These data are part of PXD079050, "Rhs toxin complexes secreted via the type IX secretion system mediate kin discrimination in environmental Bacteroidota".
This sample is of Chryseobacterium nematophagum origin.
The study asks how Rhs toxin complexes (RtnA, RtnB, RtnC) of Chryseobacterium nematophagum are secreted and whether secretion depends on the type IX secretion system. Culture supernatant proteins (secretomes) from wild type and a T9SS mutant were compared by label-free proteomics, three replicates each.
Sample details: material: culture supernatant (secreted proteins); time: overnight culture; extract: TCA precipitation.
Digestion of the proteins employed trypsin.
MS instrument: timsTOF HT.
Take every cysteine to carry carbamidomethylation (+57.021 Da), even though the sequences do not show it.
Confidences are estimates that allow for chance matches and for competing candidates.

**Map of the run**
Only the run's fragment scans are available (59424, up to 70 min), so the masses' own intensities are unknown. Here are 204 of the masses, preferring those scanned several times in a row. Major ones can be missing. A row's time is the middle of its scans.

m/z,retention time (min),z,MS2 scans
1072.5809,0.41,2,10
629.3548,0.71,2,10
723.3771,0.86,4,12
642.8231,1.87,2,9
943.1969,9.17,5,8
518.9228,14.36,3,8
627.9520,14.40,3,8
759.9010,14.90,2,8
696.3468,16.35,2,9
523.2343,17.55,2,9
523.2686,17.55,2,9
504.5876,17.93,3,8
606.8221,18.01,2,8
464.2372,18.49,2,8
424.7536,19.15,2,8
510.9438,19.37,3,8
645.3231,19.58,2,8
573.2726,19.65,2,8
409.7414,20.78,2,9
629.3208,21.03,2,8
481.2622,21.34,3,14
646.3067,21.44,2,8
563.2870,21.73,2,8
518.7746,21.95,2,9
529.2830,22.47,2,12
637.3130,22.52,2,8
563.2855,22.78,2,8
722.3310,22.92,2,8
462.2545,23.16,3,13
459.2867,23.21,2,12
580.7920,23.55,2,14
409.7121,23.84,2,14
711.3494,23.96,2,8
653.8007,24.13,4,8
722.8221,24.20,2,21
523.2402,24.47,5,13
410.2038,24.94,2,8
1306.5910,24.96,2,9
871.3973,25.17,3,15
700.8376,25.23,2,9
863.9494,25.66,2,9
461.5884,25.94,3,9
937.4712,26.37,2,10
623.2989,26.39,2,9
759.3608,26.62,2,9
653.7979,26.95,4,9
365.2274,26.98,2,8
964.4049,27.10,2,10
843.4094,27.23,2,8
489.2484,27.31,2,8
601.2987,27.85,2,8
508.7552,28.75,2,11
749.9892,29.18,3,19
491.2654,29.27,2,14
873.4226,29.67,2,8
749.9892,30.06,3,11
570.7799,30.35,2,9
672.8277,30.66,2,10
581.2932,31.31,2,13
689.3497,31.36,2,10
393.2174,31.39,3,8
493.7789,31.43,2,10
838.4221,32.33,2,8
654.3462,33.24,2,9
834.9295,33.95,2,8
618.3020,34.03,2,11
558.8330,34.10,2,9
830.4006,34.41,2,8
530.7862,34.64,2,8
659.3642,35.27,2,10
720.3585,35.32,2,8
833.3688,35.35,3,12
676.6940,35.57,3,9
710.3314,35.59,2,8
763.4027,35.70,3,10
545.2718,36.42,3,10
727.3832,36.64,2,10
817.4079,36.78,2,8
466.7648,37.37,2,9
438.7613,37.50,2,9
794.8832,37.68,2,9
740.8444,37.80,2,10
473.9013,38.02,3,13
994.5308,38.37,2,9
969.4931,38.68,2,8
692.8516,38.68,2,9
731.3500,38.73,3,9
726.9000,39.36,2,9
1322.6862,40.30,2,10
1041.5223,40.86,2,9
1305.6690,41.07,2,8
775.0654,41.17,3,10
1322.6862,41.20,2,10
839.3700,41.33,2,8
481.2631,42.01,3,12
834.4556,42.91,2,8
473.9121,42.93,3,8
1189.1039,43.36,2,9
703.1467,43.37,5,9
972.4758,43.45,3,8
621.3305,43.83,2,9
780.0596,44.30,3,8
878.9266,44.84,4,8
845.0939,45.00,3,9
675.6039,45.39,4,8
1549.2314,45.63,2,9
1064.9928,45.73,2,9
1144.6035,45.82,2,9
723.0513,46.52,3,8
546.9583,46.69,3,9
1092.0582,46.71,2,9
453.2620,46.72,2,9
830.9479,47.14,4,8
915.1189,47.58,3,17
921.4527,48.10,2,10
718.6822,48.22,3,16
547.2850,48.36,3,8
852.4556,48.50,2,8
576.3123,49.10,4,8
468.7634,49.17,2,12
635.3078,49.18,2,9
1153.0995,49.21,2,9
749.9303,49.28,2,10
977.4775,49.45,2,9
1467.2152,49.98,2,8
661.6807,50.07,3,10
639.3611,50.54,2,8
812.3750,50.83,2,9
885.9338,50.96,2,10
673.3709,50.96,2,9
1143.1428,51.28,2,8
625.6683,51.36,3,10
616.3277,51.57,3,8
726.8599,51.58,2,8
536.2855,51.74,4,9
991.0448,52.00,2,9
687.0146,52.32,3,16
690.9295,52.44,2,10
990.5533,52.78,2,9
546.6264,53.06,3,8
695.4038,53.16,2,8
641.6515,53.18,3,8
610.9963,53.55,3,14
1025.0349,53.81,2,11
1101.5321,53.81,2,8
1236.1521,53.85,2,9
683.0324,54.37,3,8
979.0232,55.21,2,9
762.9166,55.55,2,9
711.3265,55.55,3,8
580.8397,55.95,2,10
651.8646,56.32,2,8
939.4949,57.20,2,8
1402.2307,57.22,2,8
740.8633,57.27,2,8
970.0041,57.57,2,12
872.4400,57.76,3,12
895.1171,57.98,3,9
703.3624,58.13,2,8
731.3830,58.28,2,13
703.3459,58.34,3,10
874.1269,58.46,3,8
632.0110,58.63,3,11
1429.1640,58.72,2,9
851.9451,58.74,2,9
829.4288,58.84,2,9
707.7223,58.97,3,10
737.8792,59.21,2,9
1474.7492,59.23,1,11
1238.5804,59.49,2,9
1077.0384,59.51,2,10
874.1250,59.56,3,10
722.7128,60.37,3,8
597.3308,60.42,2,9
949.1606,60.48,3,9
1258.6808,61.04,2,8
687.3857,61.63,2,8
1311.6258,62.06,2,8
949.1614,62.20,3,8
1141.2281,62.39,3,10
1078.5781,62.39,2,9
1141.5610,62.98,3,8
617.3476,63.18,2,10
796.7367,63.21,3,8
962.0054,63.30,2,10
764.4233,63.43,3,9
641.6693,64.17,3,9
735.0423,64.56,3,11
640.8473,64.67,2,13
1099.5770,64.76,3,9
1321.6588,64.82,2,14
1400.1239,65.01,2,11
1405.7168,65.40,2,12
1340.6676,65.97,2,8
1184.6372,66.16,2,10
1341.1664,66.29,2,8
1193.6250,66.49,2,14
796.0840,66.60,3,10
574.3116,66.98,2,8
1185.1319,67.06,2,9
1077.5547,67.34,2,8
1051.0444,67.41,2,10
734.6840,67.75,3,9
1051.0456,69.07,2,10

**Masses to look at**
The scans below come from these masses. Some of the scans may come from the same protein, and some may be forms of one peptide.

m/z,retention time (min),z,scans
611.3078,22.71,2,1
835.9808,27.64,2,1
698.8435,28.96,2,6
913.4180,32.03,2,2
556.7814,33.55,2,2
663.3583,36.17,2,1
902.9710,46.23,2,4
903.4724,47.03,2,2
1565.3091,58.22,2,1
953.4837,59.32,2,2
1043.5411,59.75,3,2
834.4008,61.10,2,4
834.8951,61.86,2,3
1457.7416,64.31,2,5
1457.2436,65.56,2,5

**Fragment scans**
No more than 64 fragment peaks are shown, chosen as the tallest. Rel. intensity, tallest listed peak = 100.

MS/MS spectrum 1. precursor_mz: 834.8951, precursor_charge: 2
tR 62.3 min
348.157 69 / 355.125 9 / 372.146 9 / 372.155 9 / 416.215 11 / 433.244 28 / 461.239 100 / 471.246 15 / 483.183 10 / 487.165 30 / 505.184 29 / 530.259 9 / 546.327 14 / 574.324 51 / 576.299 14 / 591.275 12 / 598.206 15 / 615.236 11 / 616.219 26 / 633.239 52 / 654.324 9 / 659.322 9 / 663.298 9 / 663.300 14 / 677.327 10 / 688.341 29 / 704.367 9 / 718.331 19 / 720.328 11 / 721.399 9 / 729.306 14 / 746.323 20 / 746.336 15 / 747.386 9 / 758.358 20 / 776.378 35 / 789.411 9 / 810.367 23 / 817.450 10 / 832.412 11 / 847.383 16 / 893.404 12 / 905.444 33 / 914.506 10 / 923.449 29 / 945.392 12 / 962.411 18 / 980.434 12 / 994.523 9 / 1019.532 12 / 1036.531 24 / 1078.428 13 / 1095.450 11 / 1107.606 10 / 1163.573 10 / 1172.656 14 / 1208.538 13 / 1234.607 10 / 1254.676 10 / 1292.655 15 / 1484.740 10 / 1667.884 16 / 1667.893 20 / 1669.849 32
Candidate peptides:
1. AFEIIDSFLQQN(deam)EN | 0.55
2. AFEIIDSFLQQNEN(deam) | 0.35
3. AFEIIDSFLQQ(deam)NEN | 0.10
These differ only in where the modification sits.
Ion assignments, taking the likeliest candidate: 505.184 [y4], 633.239 [y5], 746.336 [y6], 893.404 [y7], 980.434 [y8], 1095.450 [y9], 1208.538 [y10], 348.157 [b3], 461.239 [b4], 574.324 [b5], 776.378 [b7], 923.449 [b8], 1036.531 [b9], 1292.655 [b11], 615.236 [y5-H2O], 616.219 [y5-NH3], 729.306 [y6-NH3], 962.411 [y8-H2O], 1078.428 [y9-NH3], 758.358 [b7-H2O], 905.444 [b8-H2O], 433.244 [a4], 546.327 [a5], 471.246 [EIID internal]

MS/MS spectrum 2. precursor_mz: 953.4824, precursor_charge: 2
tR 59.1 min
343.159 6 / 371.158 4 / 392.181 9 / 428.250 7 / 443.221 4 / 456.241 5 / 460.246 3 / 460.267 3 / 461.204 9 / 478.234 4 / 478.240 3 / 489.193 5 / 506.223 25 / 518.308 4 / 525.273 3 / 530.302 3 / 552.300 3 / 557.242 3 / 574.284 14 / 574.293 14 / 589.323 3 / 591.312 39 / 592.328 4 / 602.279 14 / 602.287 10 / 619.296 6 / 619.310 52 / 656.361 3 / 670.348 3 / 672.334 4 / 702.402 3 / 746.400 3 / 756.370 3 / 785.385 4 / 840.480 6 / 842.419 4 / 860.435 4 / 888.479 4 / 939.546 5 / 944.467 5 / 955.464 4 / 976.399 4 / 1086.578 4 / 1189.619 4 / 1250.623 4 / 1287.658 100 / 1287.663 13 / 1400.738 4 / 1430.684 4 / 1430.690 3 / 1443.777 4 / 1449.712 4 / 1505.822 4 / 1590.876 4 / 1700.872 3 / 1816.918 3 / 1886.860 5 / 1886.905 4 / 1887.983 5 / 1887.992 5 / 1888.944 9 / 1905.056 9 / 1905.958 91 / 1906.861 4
Candidate peptides:
1. YLDNIPSTNWLEELAK | 0.90
Ion assignments: 589.323 [y5], 702.402 [y6], 888.479 [y7], 1287.658 [y11], 1400.738 [y12], 392.181 [b3], 506.223 [b4], 619.310 [b5], 489.193 [b4-NH3], 602.279 [b5-NH3], 785.385 [b7-H2O], 591.312 [a5], 944.467 [p-H2O^2], 1905.958 [p], 343.159 [LDN internal]

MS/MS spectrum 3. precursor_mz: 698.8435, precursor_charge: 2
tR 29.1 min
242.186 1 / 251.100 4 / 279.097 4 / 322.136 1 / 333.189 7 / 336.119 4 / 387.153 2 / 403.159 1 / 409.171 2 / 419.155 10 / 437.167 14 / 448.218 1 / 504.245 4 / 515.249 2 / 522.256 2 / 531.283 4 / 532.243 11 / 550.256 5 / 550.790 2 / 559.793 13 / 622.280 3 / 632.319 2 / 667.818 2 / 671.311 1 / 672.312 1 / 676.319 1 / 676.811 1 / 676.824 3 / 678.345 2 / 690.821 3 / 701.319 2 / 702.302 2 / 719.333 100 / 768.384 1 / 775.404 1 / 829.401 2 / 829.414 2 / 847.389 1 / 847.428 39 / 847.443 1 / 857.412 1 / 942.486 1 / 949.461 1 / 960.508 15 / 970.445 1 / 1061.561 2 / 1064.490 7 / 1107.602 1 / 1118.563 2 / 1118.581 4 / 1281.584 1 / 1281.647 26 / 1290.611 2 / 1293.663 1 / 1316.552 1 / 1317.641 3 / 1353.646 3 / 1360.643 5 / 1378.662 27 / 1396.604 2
Candidate peptides: none found

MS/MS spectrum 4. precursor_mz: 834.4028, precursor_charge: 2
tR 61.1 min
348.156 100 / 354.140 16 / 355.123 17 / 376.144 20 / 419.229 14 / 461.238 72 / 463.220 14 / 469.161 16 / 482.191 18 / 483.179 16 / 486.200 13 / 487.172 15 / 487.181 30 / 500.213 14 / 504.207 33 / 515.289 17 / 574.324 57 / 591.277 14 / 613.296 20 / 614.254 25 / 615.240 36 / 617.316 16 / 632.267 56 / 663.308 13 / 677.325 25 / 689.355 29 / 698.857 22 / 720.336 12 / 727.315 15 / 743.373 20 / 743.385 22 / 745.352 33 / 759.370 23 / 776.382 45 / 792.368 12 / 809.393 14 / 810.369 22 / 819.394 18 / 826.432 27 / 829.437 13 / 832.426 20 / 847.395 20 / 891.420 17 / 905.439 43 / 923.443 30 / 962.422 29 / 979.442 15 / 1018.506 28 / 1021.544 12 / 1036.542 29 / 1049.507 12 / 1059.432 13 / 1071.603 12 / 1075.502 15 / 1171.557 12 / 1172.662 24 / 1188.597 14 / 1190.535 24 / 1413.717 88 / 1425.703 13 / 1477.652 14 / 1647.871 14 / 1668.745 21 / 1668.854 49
Candidate peptides:
1. AFEIIDSFLQQNEN | 0.99
Ion assignments: 376.144 [y3], 504.207 [y4], 632.267 [y5], 745.352 [y6], 979.442 [y8], 348.156 [b3], 461.238 [b4], 574.324 [b5], 689.355 [b6], 776.382 [b7], 923.443 [b8], 1036.542 [b9], 486.200 [y4-H2O], 487.181 [y4-NH3], 614.254 [y5-H2O], 615.240 [y5-NH3], 962.422 [y8-NH3], 1190.535 [y10-NH3], 905.439 [b8-H2O], 1018.506 [b9-H2O], 463.220 [IDSF internal], 500.213 [QQNE internal]

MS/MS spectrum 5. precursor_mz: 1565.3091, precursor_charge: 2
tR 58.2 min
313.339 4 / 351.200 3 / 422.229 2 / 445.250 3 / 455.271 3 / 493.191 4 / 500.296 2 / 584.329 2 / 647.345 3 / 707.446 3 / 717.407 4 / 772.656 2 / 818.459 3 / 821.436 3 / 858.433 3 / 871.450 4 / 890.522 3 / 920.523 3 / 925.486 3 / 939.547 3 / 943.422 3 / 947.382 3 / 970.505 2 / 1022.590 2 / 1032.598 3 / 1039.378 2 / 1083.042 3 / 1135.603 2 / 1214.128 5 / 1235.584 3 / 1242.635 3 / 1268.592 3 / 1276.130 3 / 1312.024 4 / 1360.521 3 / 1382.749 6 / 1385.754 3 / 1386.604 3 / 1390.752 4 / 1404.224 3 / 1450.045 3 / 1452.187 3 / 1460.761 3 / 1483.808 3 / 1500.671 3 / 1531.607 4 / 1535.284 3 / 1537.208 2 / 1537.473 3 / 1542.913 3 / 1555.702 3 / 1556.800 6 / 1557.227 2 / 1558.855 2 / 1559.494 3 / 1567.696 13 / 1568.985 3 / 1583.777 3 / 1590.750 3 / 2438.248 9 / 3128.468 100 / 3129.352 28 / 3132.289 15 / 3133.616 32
Candidate peptides:
1. SKLDDAQIVNAVENSYLTFTTTPTATSLK picked at isotope +1 | 0.50
Ion assignments: 717.407 [y7], 818.459 [y8], 871.450 [b8], 970.505 [b9]

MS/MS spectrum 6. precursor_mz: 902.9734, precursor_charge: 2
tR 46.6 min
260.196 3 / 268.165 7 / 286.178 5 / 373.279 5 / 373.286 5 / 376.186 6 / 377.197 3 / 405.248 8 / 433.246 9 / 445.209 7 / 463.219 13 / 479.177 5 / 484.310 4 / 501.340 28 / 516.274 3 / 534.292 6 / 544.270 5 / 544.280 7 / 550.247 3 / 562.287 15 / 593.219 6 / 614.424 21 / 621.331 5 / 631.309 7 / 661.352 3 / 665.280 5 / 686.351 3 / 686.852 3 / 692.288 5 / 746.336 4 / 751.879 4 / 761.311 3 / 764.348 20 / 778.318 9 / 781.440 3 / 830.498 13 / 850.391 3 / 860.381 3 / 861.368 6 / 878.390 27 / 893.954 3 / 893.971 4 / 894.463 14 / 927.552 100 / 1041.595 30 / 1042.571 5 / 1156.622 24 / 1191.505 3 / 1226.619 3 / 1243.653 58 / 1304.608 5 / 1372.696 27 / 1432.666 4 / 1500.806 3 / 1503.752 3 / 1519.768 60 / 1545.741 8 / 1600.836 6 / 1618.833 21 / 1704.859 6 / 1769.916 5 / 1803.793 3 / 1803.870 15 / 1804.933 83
Candidate peptides:
1. VSVFESDNPSEIQLIK | 0.99
Ion assignments: 260.196 [y2], 373.279 [y3], 501.340 [y4], 614.424 [y5], 830.498 [y7], 927.552 [y8], 1041.595 [y9], 1156.622 [y10], 1243.653 [y11], 1372.696 [y12], 686.852 [y12^2], 1519.768 [y13], 1618.833 [y14], 286.178 [b3], 433.246 [b4], 562.287 [b5], 764.348 [b7], 878.390 [b8], 1304.608 [b12], 1432.666 [b13], 1545.741 [b14], 484.310 [y4-NH3], 1226.619 [y11-NH3], 751.879 [y13-NH3^2], 1600.836 [y14-H2O], 268.165 [b3-H2O], 544.280 [b5-H2O], 631.309 [b6-H2O], 746.336 [b7-H2O], 860.381 [b8-H2O], 861.368 [b8-NH3], 405.248 [a4], 534.292 [a5], 850.391 [a8], 893.971 [p-H2O^2], 894.463 [p-NH3^2], 1804.933 [p], 376.186 [VFE internal], 463.219 [SVFE internal], 479.177 [FESD internal]

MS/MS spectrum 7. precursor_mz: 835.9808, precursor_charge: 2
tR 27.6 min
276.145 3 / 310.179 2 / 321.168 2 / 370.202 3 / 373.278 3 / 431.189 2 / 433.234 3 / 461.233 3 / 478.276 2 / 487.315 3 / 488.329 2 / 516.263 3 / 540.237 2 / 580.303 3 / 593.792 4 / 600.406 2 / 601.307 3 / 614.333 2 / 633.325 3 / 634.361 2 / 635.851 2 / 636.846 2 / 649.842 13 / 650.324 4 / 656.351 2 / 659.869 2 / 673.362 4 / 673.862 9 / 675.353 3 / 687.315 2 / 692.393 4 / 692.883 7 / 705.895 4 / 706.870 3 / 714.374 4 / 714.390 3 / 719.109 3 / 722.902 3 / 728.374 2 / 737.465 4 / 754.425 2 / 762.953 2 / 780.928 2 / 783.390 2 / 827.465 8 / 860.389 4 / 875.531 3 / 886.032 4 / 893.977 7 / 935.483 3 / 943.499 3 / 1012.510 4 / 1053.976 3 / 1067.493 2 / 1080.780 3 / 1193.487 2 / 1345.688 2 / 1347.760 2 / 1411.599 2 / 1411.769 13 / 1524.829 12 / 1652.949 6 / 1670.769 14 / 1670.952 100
Candidate peptides:
1. LIVGHNYHHLNIIK | 0.99
Ion assignments: 373.278 [y3], 487.315 [y4], 600.406 [y5], 737.465 [y6], 1345.688 [y11], 673.362 [y11^2], 722.902 [y12^2], 634.361 [b6], 649.842 [b11^2], 1411.769 [b12], 1524.829 [b13], 714.374 [y12-NH3^2], 754.425 [b13-NH3^2], 827.465 [p-NH3^2], 1670.952 [p], 478.276 [HLNI internal]

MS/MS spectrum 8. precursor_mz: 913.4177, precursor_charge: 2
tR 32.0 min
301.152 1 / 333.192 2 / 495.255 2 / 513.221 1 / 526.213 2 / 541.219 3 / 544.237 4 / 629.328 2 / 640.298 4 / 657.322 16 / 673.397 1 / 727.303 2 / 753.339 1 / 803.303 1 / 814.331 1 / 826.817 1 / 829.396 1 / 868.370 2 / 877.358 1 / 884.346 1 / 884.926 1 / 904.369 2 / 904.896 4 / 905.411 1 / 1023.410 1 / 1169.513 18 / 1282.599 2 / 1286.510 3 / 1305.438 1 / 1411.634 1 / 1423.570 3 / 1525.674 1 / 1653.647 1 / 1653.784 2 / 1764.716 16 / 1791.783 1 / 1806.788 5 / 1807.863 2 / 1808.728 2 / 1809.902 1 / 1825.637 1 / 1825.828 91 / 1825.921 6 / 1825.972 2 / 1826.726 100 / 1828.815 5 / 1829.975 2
Candidate peptides:
1. GDKNELPGFDEENYAK | 0.99
Ion assignments: 495.255 [y4], 753.339 [y6], 868.370 [y7], 1169.513 [y10], 1282.599 [y11], 1411.634 [y12], 1525.674 [y13], 1653.784 [y14], 301.152 [b3], 544.237 [b5], 657.322 [b6], 640.298 [b6-NH3], 629.328 [a6], 904.896 [p-NH3^2], 1825.828 [p]

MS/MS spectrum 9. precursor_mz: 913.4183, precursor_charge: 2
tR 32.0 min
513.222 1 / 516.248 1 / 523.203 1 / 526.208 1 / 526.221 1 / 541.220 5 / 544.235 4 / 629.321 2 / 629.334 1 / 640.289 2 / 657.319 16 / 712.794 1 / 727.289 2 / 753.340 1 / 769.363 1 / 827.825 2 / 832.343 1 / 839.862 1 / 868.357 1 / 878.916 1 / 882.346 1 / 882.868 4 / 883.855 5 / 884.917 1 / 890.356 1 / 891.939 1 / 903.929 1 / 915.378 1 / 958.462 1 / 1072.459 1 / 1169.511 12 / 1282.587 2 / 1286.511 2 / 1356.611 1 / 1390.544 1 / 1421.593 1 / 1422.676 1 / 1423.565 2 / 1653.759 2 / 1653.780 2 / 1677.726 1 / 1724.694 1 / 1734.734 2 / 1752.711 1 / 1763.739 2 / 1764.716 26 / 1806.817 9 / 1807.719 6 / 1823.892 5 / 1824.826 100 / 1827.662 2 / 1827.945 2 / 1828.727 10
Same precursor as scan 8 and at about the same time. The peaks in common include that scan's b5, b6, y6, y10, y11 and y14.
Candidate peptides:
1. GDKNELPGFDEENYAK | 0.90
Ion assignments: 753.340 [y6], 1072.459 [y9], 1169.511 [y10], 1282.587 [y11], 1653.780 [y14], 544.235 [b5], 657.319 [b6], 958.462 [b9], 526.221 [b5-H2O], 640.289 [b6-NH3], 629.321 [a6]

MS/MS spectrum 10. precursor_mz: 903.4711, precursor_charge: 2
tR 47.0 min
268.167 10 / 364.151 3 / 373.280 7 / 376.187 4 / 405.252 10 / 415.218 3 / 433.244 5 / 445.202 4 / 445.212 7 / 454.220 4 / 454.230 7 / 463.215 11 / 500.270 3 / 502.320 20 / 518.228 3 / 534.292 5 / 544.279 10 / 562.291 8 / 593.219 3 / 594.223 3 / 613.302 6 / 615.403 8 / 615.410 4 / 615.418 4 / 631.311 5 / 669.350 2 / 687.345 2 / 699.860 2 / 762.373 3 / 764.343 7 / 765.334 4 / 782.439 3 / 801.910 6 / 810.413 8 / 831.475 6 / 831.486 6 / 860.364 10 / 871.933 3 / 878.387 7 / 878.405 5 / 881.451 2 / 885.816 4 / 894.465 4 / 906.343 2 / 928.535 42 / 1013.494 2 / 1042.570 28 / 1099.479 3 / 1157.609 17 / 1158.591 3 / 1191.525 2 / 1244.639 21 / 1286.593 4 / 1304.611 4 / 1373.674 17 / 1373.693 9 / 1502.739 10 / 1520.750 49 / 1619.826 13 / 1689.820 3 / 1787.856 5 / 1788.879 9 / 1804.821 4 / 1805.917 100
Relative to scan 6, this peptide measures about 1.00 Da heavier. The peaks in common include scan 6's b4, b5, b7, b8, b12 and y3. Shifted by that mass: that scan's y5 to 615.410, y7 to 831.486, y8 to 928.535, y9 to 1042.570, y10 to 1157.609.
Candidate peptides:
1. VSVFESDNPSEIQ(deam)LIK | 0.99
Ion assignments: 373.280 [y3], 502.320 [y4], 615.410 [y5], 831.486 [y7], 928.535 [y8], 1042.570 [y9], 1157.609 [y10], 1244.639 [y11], 1373.674 [y12], 687.345 [y12^2], 1520.750 [y13], 1619.826 [y14], 810.413 [y14^2], 433.244 [b4], 562.291 [b5], 764.343 [b7], 878.387 [b8], 1191.525 [b11], 1304.611 [b12], 1502.739 [y13-H2O], 801.910 [y14-NH3^2], 1689.820 [y15-NH3], 268.167 [b3-H2O], 544.279 [b5-H2O], 631.311 [b6-H2O], 860.364 [b8-H2O], 1286.593 [b12-H2O], 405.252 [a4], 534.292 [a5], 894.465 [p-H2O^2], 1805.917 [p], 364.151 [FES internal], 376.187 [VFE internal], 669.350 [PSEIQ(deam)L internal]

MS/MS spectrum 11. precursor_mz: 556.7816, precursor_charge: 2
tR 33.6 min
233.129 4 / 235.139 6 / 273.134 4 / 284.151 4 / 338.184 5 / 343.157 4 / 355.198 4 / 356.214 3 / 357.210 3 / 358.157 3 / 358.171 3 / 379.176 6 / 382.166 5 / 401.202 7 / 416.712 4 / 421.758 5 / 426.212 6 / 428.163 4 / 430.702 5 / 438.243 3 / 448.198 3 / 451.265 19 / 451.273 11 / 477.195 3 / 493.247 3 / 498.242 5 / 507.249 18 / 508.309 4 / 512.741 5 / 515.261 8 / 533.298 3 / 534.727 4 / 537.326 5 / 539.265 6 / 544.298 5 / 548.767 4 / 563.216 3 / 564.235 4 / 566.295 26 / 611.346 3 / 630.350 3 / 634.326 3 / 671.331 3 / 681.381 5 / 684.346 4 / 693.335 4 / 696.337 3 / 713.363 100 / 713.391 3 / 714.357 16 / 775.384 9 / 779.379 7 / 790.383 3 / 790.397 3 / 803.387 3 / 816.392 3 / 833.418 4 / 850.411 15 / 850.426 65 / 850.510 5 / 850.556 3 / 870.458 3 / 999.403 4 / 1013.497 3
Candidate peptides:
1. VYHFDLYR | 0.99
Ion assignments: 338.184 [y2], 451.265 [y3], 566.295 [y4], 713.363 [y5], 850.426 [y6], 1013.497 [y7], 507.249 [y7^2], 775.384 [b6], 696.337 [y5-NH3], 416.712 [y6-H2O^2], 498.242 [y7-H2O^2], 448.198 [YHF internal]

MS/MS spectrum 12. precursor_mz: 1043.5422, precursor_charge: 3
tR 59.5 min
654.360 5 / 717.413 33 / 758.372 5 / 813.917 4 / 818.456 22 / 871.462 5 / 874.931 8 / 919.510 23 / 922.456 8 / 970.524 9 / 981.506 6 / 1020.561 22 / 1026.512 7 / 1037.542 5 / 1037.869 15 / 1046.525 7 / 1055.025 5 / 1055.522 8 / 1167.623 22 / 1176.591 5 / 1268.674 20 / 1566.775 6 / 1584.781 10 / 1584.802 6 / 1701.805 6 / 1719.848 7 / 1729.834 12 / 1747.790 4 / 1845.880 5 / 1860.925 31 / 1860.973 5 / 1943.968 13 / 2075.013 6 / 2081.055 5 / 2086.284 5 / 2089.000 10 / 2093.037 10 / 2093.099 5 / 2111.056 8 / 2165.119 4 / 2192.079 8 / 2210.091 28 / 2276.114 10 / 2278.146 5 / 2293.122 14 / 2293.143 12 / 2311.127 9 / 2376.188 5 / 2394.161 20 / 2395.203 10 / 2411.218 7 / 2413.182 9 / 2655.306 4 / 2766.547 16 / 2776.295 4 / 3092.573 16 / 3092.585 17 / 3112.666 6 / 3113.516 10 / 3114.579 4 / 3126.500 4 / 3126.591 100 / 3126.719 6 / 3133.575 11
Candidate peptides:
1. SKLDDAQIVNAVENSYLTFTTTPTATSLK | 0.90
Ion assignments: 717.413 [y7], 818.456 [y8], 919.510 [y9], 1020.561 [y10], 1167.623 [y11], 1268.674 [y12], 758.372 [b7], 871.462 [b8], 970.524 [b9], 1584.781 [b15], 1860.925 [b17], 981.506 [b18^2], 1055.025 [b19^2], 2210.091 [b20], 2311.127 [b21], 1566.775 [b15-H2O], 1729.834 [b16-H2O], 922.456 [b17-NH3^2], 1943.968 [b18-H2O], 1046.525 [b19-NH3^2], 2192.079 [b20-H2O], 2293.143 [b21-H2O], 2394.161 [b22-H2O], 2395.203 [b22-NH3], 1037.542 [p-H2O^3], 1037.869 [p-NH3^3], 1055.522 [b19^2 M+1]

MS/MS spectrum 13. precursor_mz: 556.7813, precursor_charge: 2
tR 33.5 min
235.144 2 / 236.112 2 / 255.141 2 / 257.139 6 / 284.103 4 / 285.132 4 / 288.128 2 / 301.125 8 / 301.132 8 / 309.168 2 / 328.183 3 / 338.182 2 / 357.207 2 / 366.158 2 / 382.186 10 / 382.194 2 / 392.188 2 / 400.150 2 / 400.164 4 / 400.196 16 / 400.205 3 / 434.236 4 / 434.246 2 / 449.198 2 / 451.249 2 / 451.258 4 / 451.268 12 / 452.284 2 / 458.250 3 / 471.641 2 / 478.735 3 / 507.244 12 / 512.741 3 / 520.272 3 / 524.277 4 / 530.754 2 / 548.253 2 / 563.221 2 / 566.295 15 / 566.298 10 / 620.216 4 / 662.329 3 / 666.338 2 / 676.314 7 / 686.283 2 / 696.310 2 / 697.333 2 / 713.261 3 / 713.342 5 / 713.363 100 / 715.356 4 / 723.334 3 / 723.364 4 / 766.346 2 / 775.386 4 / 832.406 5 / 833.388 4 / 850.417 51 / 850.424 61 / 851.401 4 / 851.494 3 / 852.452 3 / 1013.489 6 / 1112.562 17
Same precursor as scan 11 and at about the same time. The peaks in common include that scan's b6, y2, y3, y4, y5, y6, y7 and y7^2.
Candidate peptides:
1. VYHFDLYR | 0.99
Ion assignments: 338.182 [y2], 451.268 [y3], 566.295 [y4], 713.363 [y5], 850.417 [y6], 1013.489 [y7], 507.244 [y7^2], 400.196 [b3], 775.386 [b6], 434.236 [y3-NH3], 832.406 [y6-H2O], 833.388 [y6-NH3], 382.186 [b3-H2O], 235.144 [a2], 301.132 [YH internal], 400.164 [HFD internal]

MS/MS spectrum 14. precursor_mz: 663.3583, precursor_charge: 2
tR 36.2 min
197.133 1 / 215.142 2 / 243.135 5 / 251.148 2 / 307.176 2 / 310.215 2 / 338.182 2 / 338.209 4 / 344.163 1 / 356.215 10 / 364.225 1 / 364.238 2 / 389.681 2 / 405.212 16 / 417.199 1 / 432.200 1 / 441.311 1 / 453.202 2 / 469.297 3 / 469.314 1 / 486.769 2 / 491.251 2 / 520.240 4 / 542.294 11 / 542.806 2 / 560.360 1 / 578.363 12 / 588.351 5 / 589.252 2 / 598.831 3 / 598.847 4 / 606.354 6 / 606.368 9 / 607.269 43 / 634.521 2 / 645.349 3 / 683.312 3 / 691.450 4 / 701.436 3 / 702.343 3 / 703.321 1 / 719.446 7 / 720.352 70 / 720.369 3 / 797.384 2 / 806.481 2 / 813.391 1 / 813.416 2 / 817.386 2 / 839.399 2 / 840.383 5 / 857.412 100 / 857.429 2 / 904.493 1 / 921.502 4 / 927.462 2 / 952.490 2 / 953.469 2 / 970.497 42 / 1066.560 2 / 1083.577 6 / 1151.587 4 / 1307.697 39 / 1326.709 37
Candidate peptides:
1. ELLLHLSDTER | 0.99
Ion assignments: 405.212 [y3], 520.240 [y4], 607.269 [y5], 720.352 [y6], 857.412 [y7], 970.497 [y8], 1083.577 [y9], 542.294 [y9^2], 598.831 [y10^2], 243.135 [b2], 356.215 [b3], 469.297 [b4], 606.354 [b5], 719.446 [b6], 806.481 [b7], 921.502 [b8], 1151.587 [b10], 589.252 [y5-H2O], 702.343 [y6-H2O], 703.321 [y6-NH3], 839.399 [y7-H2O], 840.383 [y7-NH3], 952.490 [y8-H2O], 953.469 [y8-NH3], 1066.560 [y9-NH3], 338.209 [b3-H2O], 588.351 [b5-H2O], 701.436 [b6-H2O], 215.142 [a2], 441.311 [a4], 578.363 [a5], 691.450 [a6], 251.148 [LH internal], 338.182 [HLS internal], 364.238 [LLH internal], 417.199 [LSDT internal]

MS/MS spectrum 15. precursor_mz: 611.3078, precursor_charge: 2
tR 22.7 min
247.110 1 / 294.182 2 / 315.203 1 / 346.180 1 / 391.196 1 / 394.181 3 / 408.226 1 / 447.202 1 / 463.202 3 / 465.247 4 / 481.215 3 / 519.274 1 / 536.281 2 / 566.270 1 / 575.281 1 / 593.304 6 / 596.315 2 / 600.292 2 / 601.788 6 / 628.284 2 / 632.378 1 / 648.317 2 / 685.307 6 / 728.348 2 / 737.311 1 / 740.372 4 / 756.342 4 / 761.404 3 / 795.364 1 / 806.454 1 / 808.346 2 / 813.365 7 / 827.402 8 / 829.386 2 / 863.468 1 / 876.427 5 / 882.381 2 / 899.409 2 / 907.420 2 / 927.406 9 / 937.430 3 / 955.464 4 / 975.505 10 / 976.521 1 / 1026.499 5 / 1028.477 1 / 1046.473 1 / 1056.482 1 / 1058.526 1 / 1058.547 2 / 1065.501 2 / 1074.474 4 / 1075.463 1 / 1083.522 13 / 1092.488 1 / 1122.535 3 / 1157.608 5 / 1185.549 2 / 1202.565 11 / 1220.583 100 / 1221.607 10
Candidate peptides:
1. VM(ox)VDLEDEKK | 0.90
Ion assignments: 519.274 [y4], 648.317 [y5], 761.404 [y6], 876.427 [y7], 975.505 [y8], 1122.535 [y9], 247.110 [b2], 346.180 [b3], 1221.607 [p]
Likely also present: HGAQSFGAGNFK, charge 2, m/z 610.80; its peaks: 294.182 [y2], 394.181 [b4], 408.226 [y3], 465.247 [y4], 481.215 [b5], 536.281 [y5], 593.304 [y6], 628.284 [b6], 685.307 [b7], 740.372 [y7], 756.342 [b8], 813.365 [b9], 827.402 [y8], 927.406 [b10], 955.464 [y9], 1026.499 [y10], 1074.474 [b11], 1083.522 [y11]

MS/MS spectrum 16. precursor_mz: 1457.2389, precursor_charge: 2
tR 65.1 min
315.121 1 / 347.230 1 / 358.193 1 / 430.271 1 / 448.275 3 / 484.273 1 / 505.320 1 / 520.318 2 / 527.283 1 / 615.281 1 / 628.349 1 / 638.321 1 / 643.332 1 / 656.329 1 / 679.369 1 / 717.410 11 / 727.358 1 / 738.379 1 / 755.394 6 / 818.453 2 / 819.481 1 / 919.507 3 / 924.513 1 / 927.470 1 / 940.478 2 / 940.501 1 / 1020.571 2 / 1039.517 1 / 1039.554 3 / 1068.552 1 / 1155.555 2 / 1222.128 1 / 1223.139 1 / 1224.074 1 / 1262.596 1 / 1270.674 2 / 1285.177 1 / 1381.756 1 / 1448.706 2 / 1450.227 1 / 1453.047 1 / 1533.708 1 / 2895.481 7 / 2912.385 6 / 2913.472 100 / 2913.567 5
Against scan 12, the neutral mass is about 215.14 Da lighter. The peaks in common include scan 12's y7, y8, y9 and y10. Shifted by that mass: that scan's b8 to 656.329 (b6 here), b9 to 755.394 (b7 here).
Candidate peptides:
1. LDDAQIVNAVENSYLTFTTTPTATSLK | 0.90
Ion assignments: 347.230 [y3], 448.275 [y4], 717.410 [y7], 818.453 [y8], 919.507 [y9], 1020.571 [y10], 1381.756 [y13], 656.329 [b6], 755.394 [b7], 940.478 [b9], 1039.554 [b10], 430.271 [y4-H2O], 638.321 [b6-H2O], 738.379 [b7-NH3], 1448.706 [p-NH3^2], 2913.472 [p]

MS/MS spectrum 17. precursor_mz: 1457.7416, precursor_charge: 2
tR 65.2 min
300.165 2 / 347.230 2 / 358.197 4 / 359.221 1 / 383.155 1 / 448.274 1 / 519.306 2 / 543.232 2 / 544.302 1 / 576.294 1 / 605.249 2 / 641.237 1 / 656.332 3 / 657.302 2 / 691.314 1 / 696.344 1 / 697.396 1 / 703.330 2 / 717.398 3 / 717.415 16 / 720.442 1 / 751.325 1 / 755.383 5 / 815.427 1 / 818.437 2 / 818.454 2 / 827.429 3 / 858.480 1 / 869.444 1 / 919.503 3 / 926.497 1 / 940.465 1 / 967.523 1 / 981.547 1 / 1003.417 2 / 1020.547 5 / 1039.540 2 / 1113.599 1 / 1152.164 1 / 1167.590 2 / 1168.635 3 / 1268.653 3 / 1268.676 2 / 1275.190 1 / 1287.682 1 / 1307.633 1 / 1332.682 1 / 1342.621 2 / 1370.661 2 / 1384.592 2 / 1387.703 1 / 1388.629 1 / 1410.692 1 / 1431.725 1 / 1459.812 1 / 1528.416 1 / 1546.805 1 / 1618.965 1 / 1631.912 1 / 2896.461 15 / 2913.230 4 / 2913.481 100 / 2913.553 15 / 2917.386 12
Candidate peptides:
1. LDDAQIVNAVENSYLTFTTTPTATSLK picked at isotope +1 | 0.65
2. LDDAQIVNAVEN(deam)SYLTFTTTPTATSLK | 0.20
A deamidated peptide is hard to tell from a heavier isotope of the unmodified one.
Ion assignments, taking the likeliest candidate: 347.230 [y3], 448.274 [y4], 519.306 [y5], 717.415 [y7], 818.454 [y8], 919.503 [y9], 1020.547 [y10], 1268.676 [y12], 543.232 [b5], 656.332 [b6], 755.383 [b7], 869.444 [b8], 940.465 [b9], 1039.540 [b10]

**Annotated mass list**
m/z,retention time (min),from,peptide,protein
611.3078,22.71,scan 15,VM(ox)VDLEDEKK,DUF2007 domain-containing protein (A0A3M7LET1)
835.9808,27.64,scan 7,LIVGHNYHHLNIIK,DinB family protein (A0A3M7L9K0)
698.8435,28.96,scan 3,unassigned,-
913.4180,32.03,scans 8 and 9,GDKNELPGFDEENYAK,DinB family protein (A0A3M7L9K0)
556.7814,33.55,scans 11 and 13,VYHFDLYR,tsaE
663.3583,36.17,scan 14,ELLLHLSDTER,DinB family protein (A0A3M7L9K0)
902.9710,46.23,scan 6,VSVFESDNPSEIQLIK,DUF2007 domain-containing protein (A0A3M7LET1)
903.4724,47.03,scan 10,VSVFESDNPSEIQ(deam)LIK,DUF2007 domain-containing protein (A0A3M7LET1)
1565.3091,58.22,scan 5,SKLDDAQIVNAVENSYLTFTTTPTATSLK picked at isotope +1 (uncertain),"DUF2007 domain-containing protein (A0A3M7LET1), if the peptide is right"
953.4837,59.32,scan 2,YLDNIPSTNWLEELAK,DinB family protein (A0A3M7L9K0)
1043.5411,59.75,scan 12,SKLDDAQIVNAVENSYLTFTTTPTATSLK,DUF2007 domain-containing protein (A0A3M7LET1)
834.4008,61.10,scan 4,AFEIIDSFLQQNEN,DUF2007 domain-containing protein (A0A3M7LET1)
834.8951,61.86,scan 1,AFEIIDSFLQQN(deam)EN (site uncertain),DUF2007 domain-containing protein (A0A3M7LET1)
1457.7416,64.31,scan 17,LDDAQIVNAVENSYLTFTTTPTATSLK picked at isotope +1 (uncertain),DUF2007 domain-containing protein (A0A3M7LET1)
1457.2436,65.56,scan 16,LDDAQIVNAVENSYLTFTTTPTATSLK,DUF2007 domain-containing protein (A0A3M7LET1)

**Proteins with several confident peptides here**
- Scans 1, 4, 6, 10, 12, 15, 16 and 17: 5 peptides of DUF2007 domain-containing protein (D1631_10635, A0A3M7LET1). These scans cover residues 7-75 of its 75 residues. Scan 5 may belong here too.
- Scans 2, 7, 8, 9 and 14: 4 peptides of DinB family protein (D1632_07215, A0A3M7L9K0). These scans cover residues 11-26, 56-66, 78-93 and 147-160 of its 168 residues.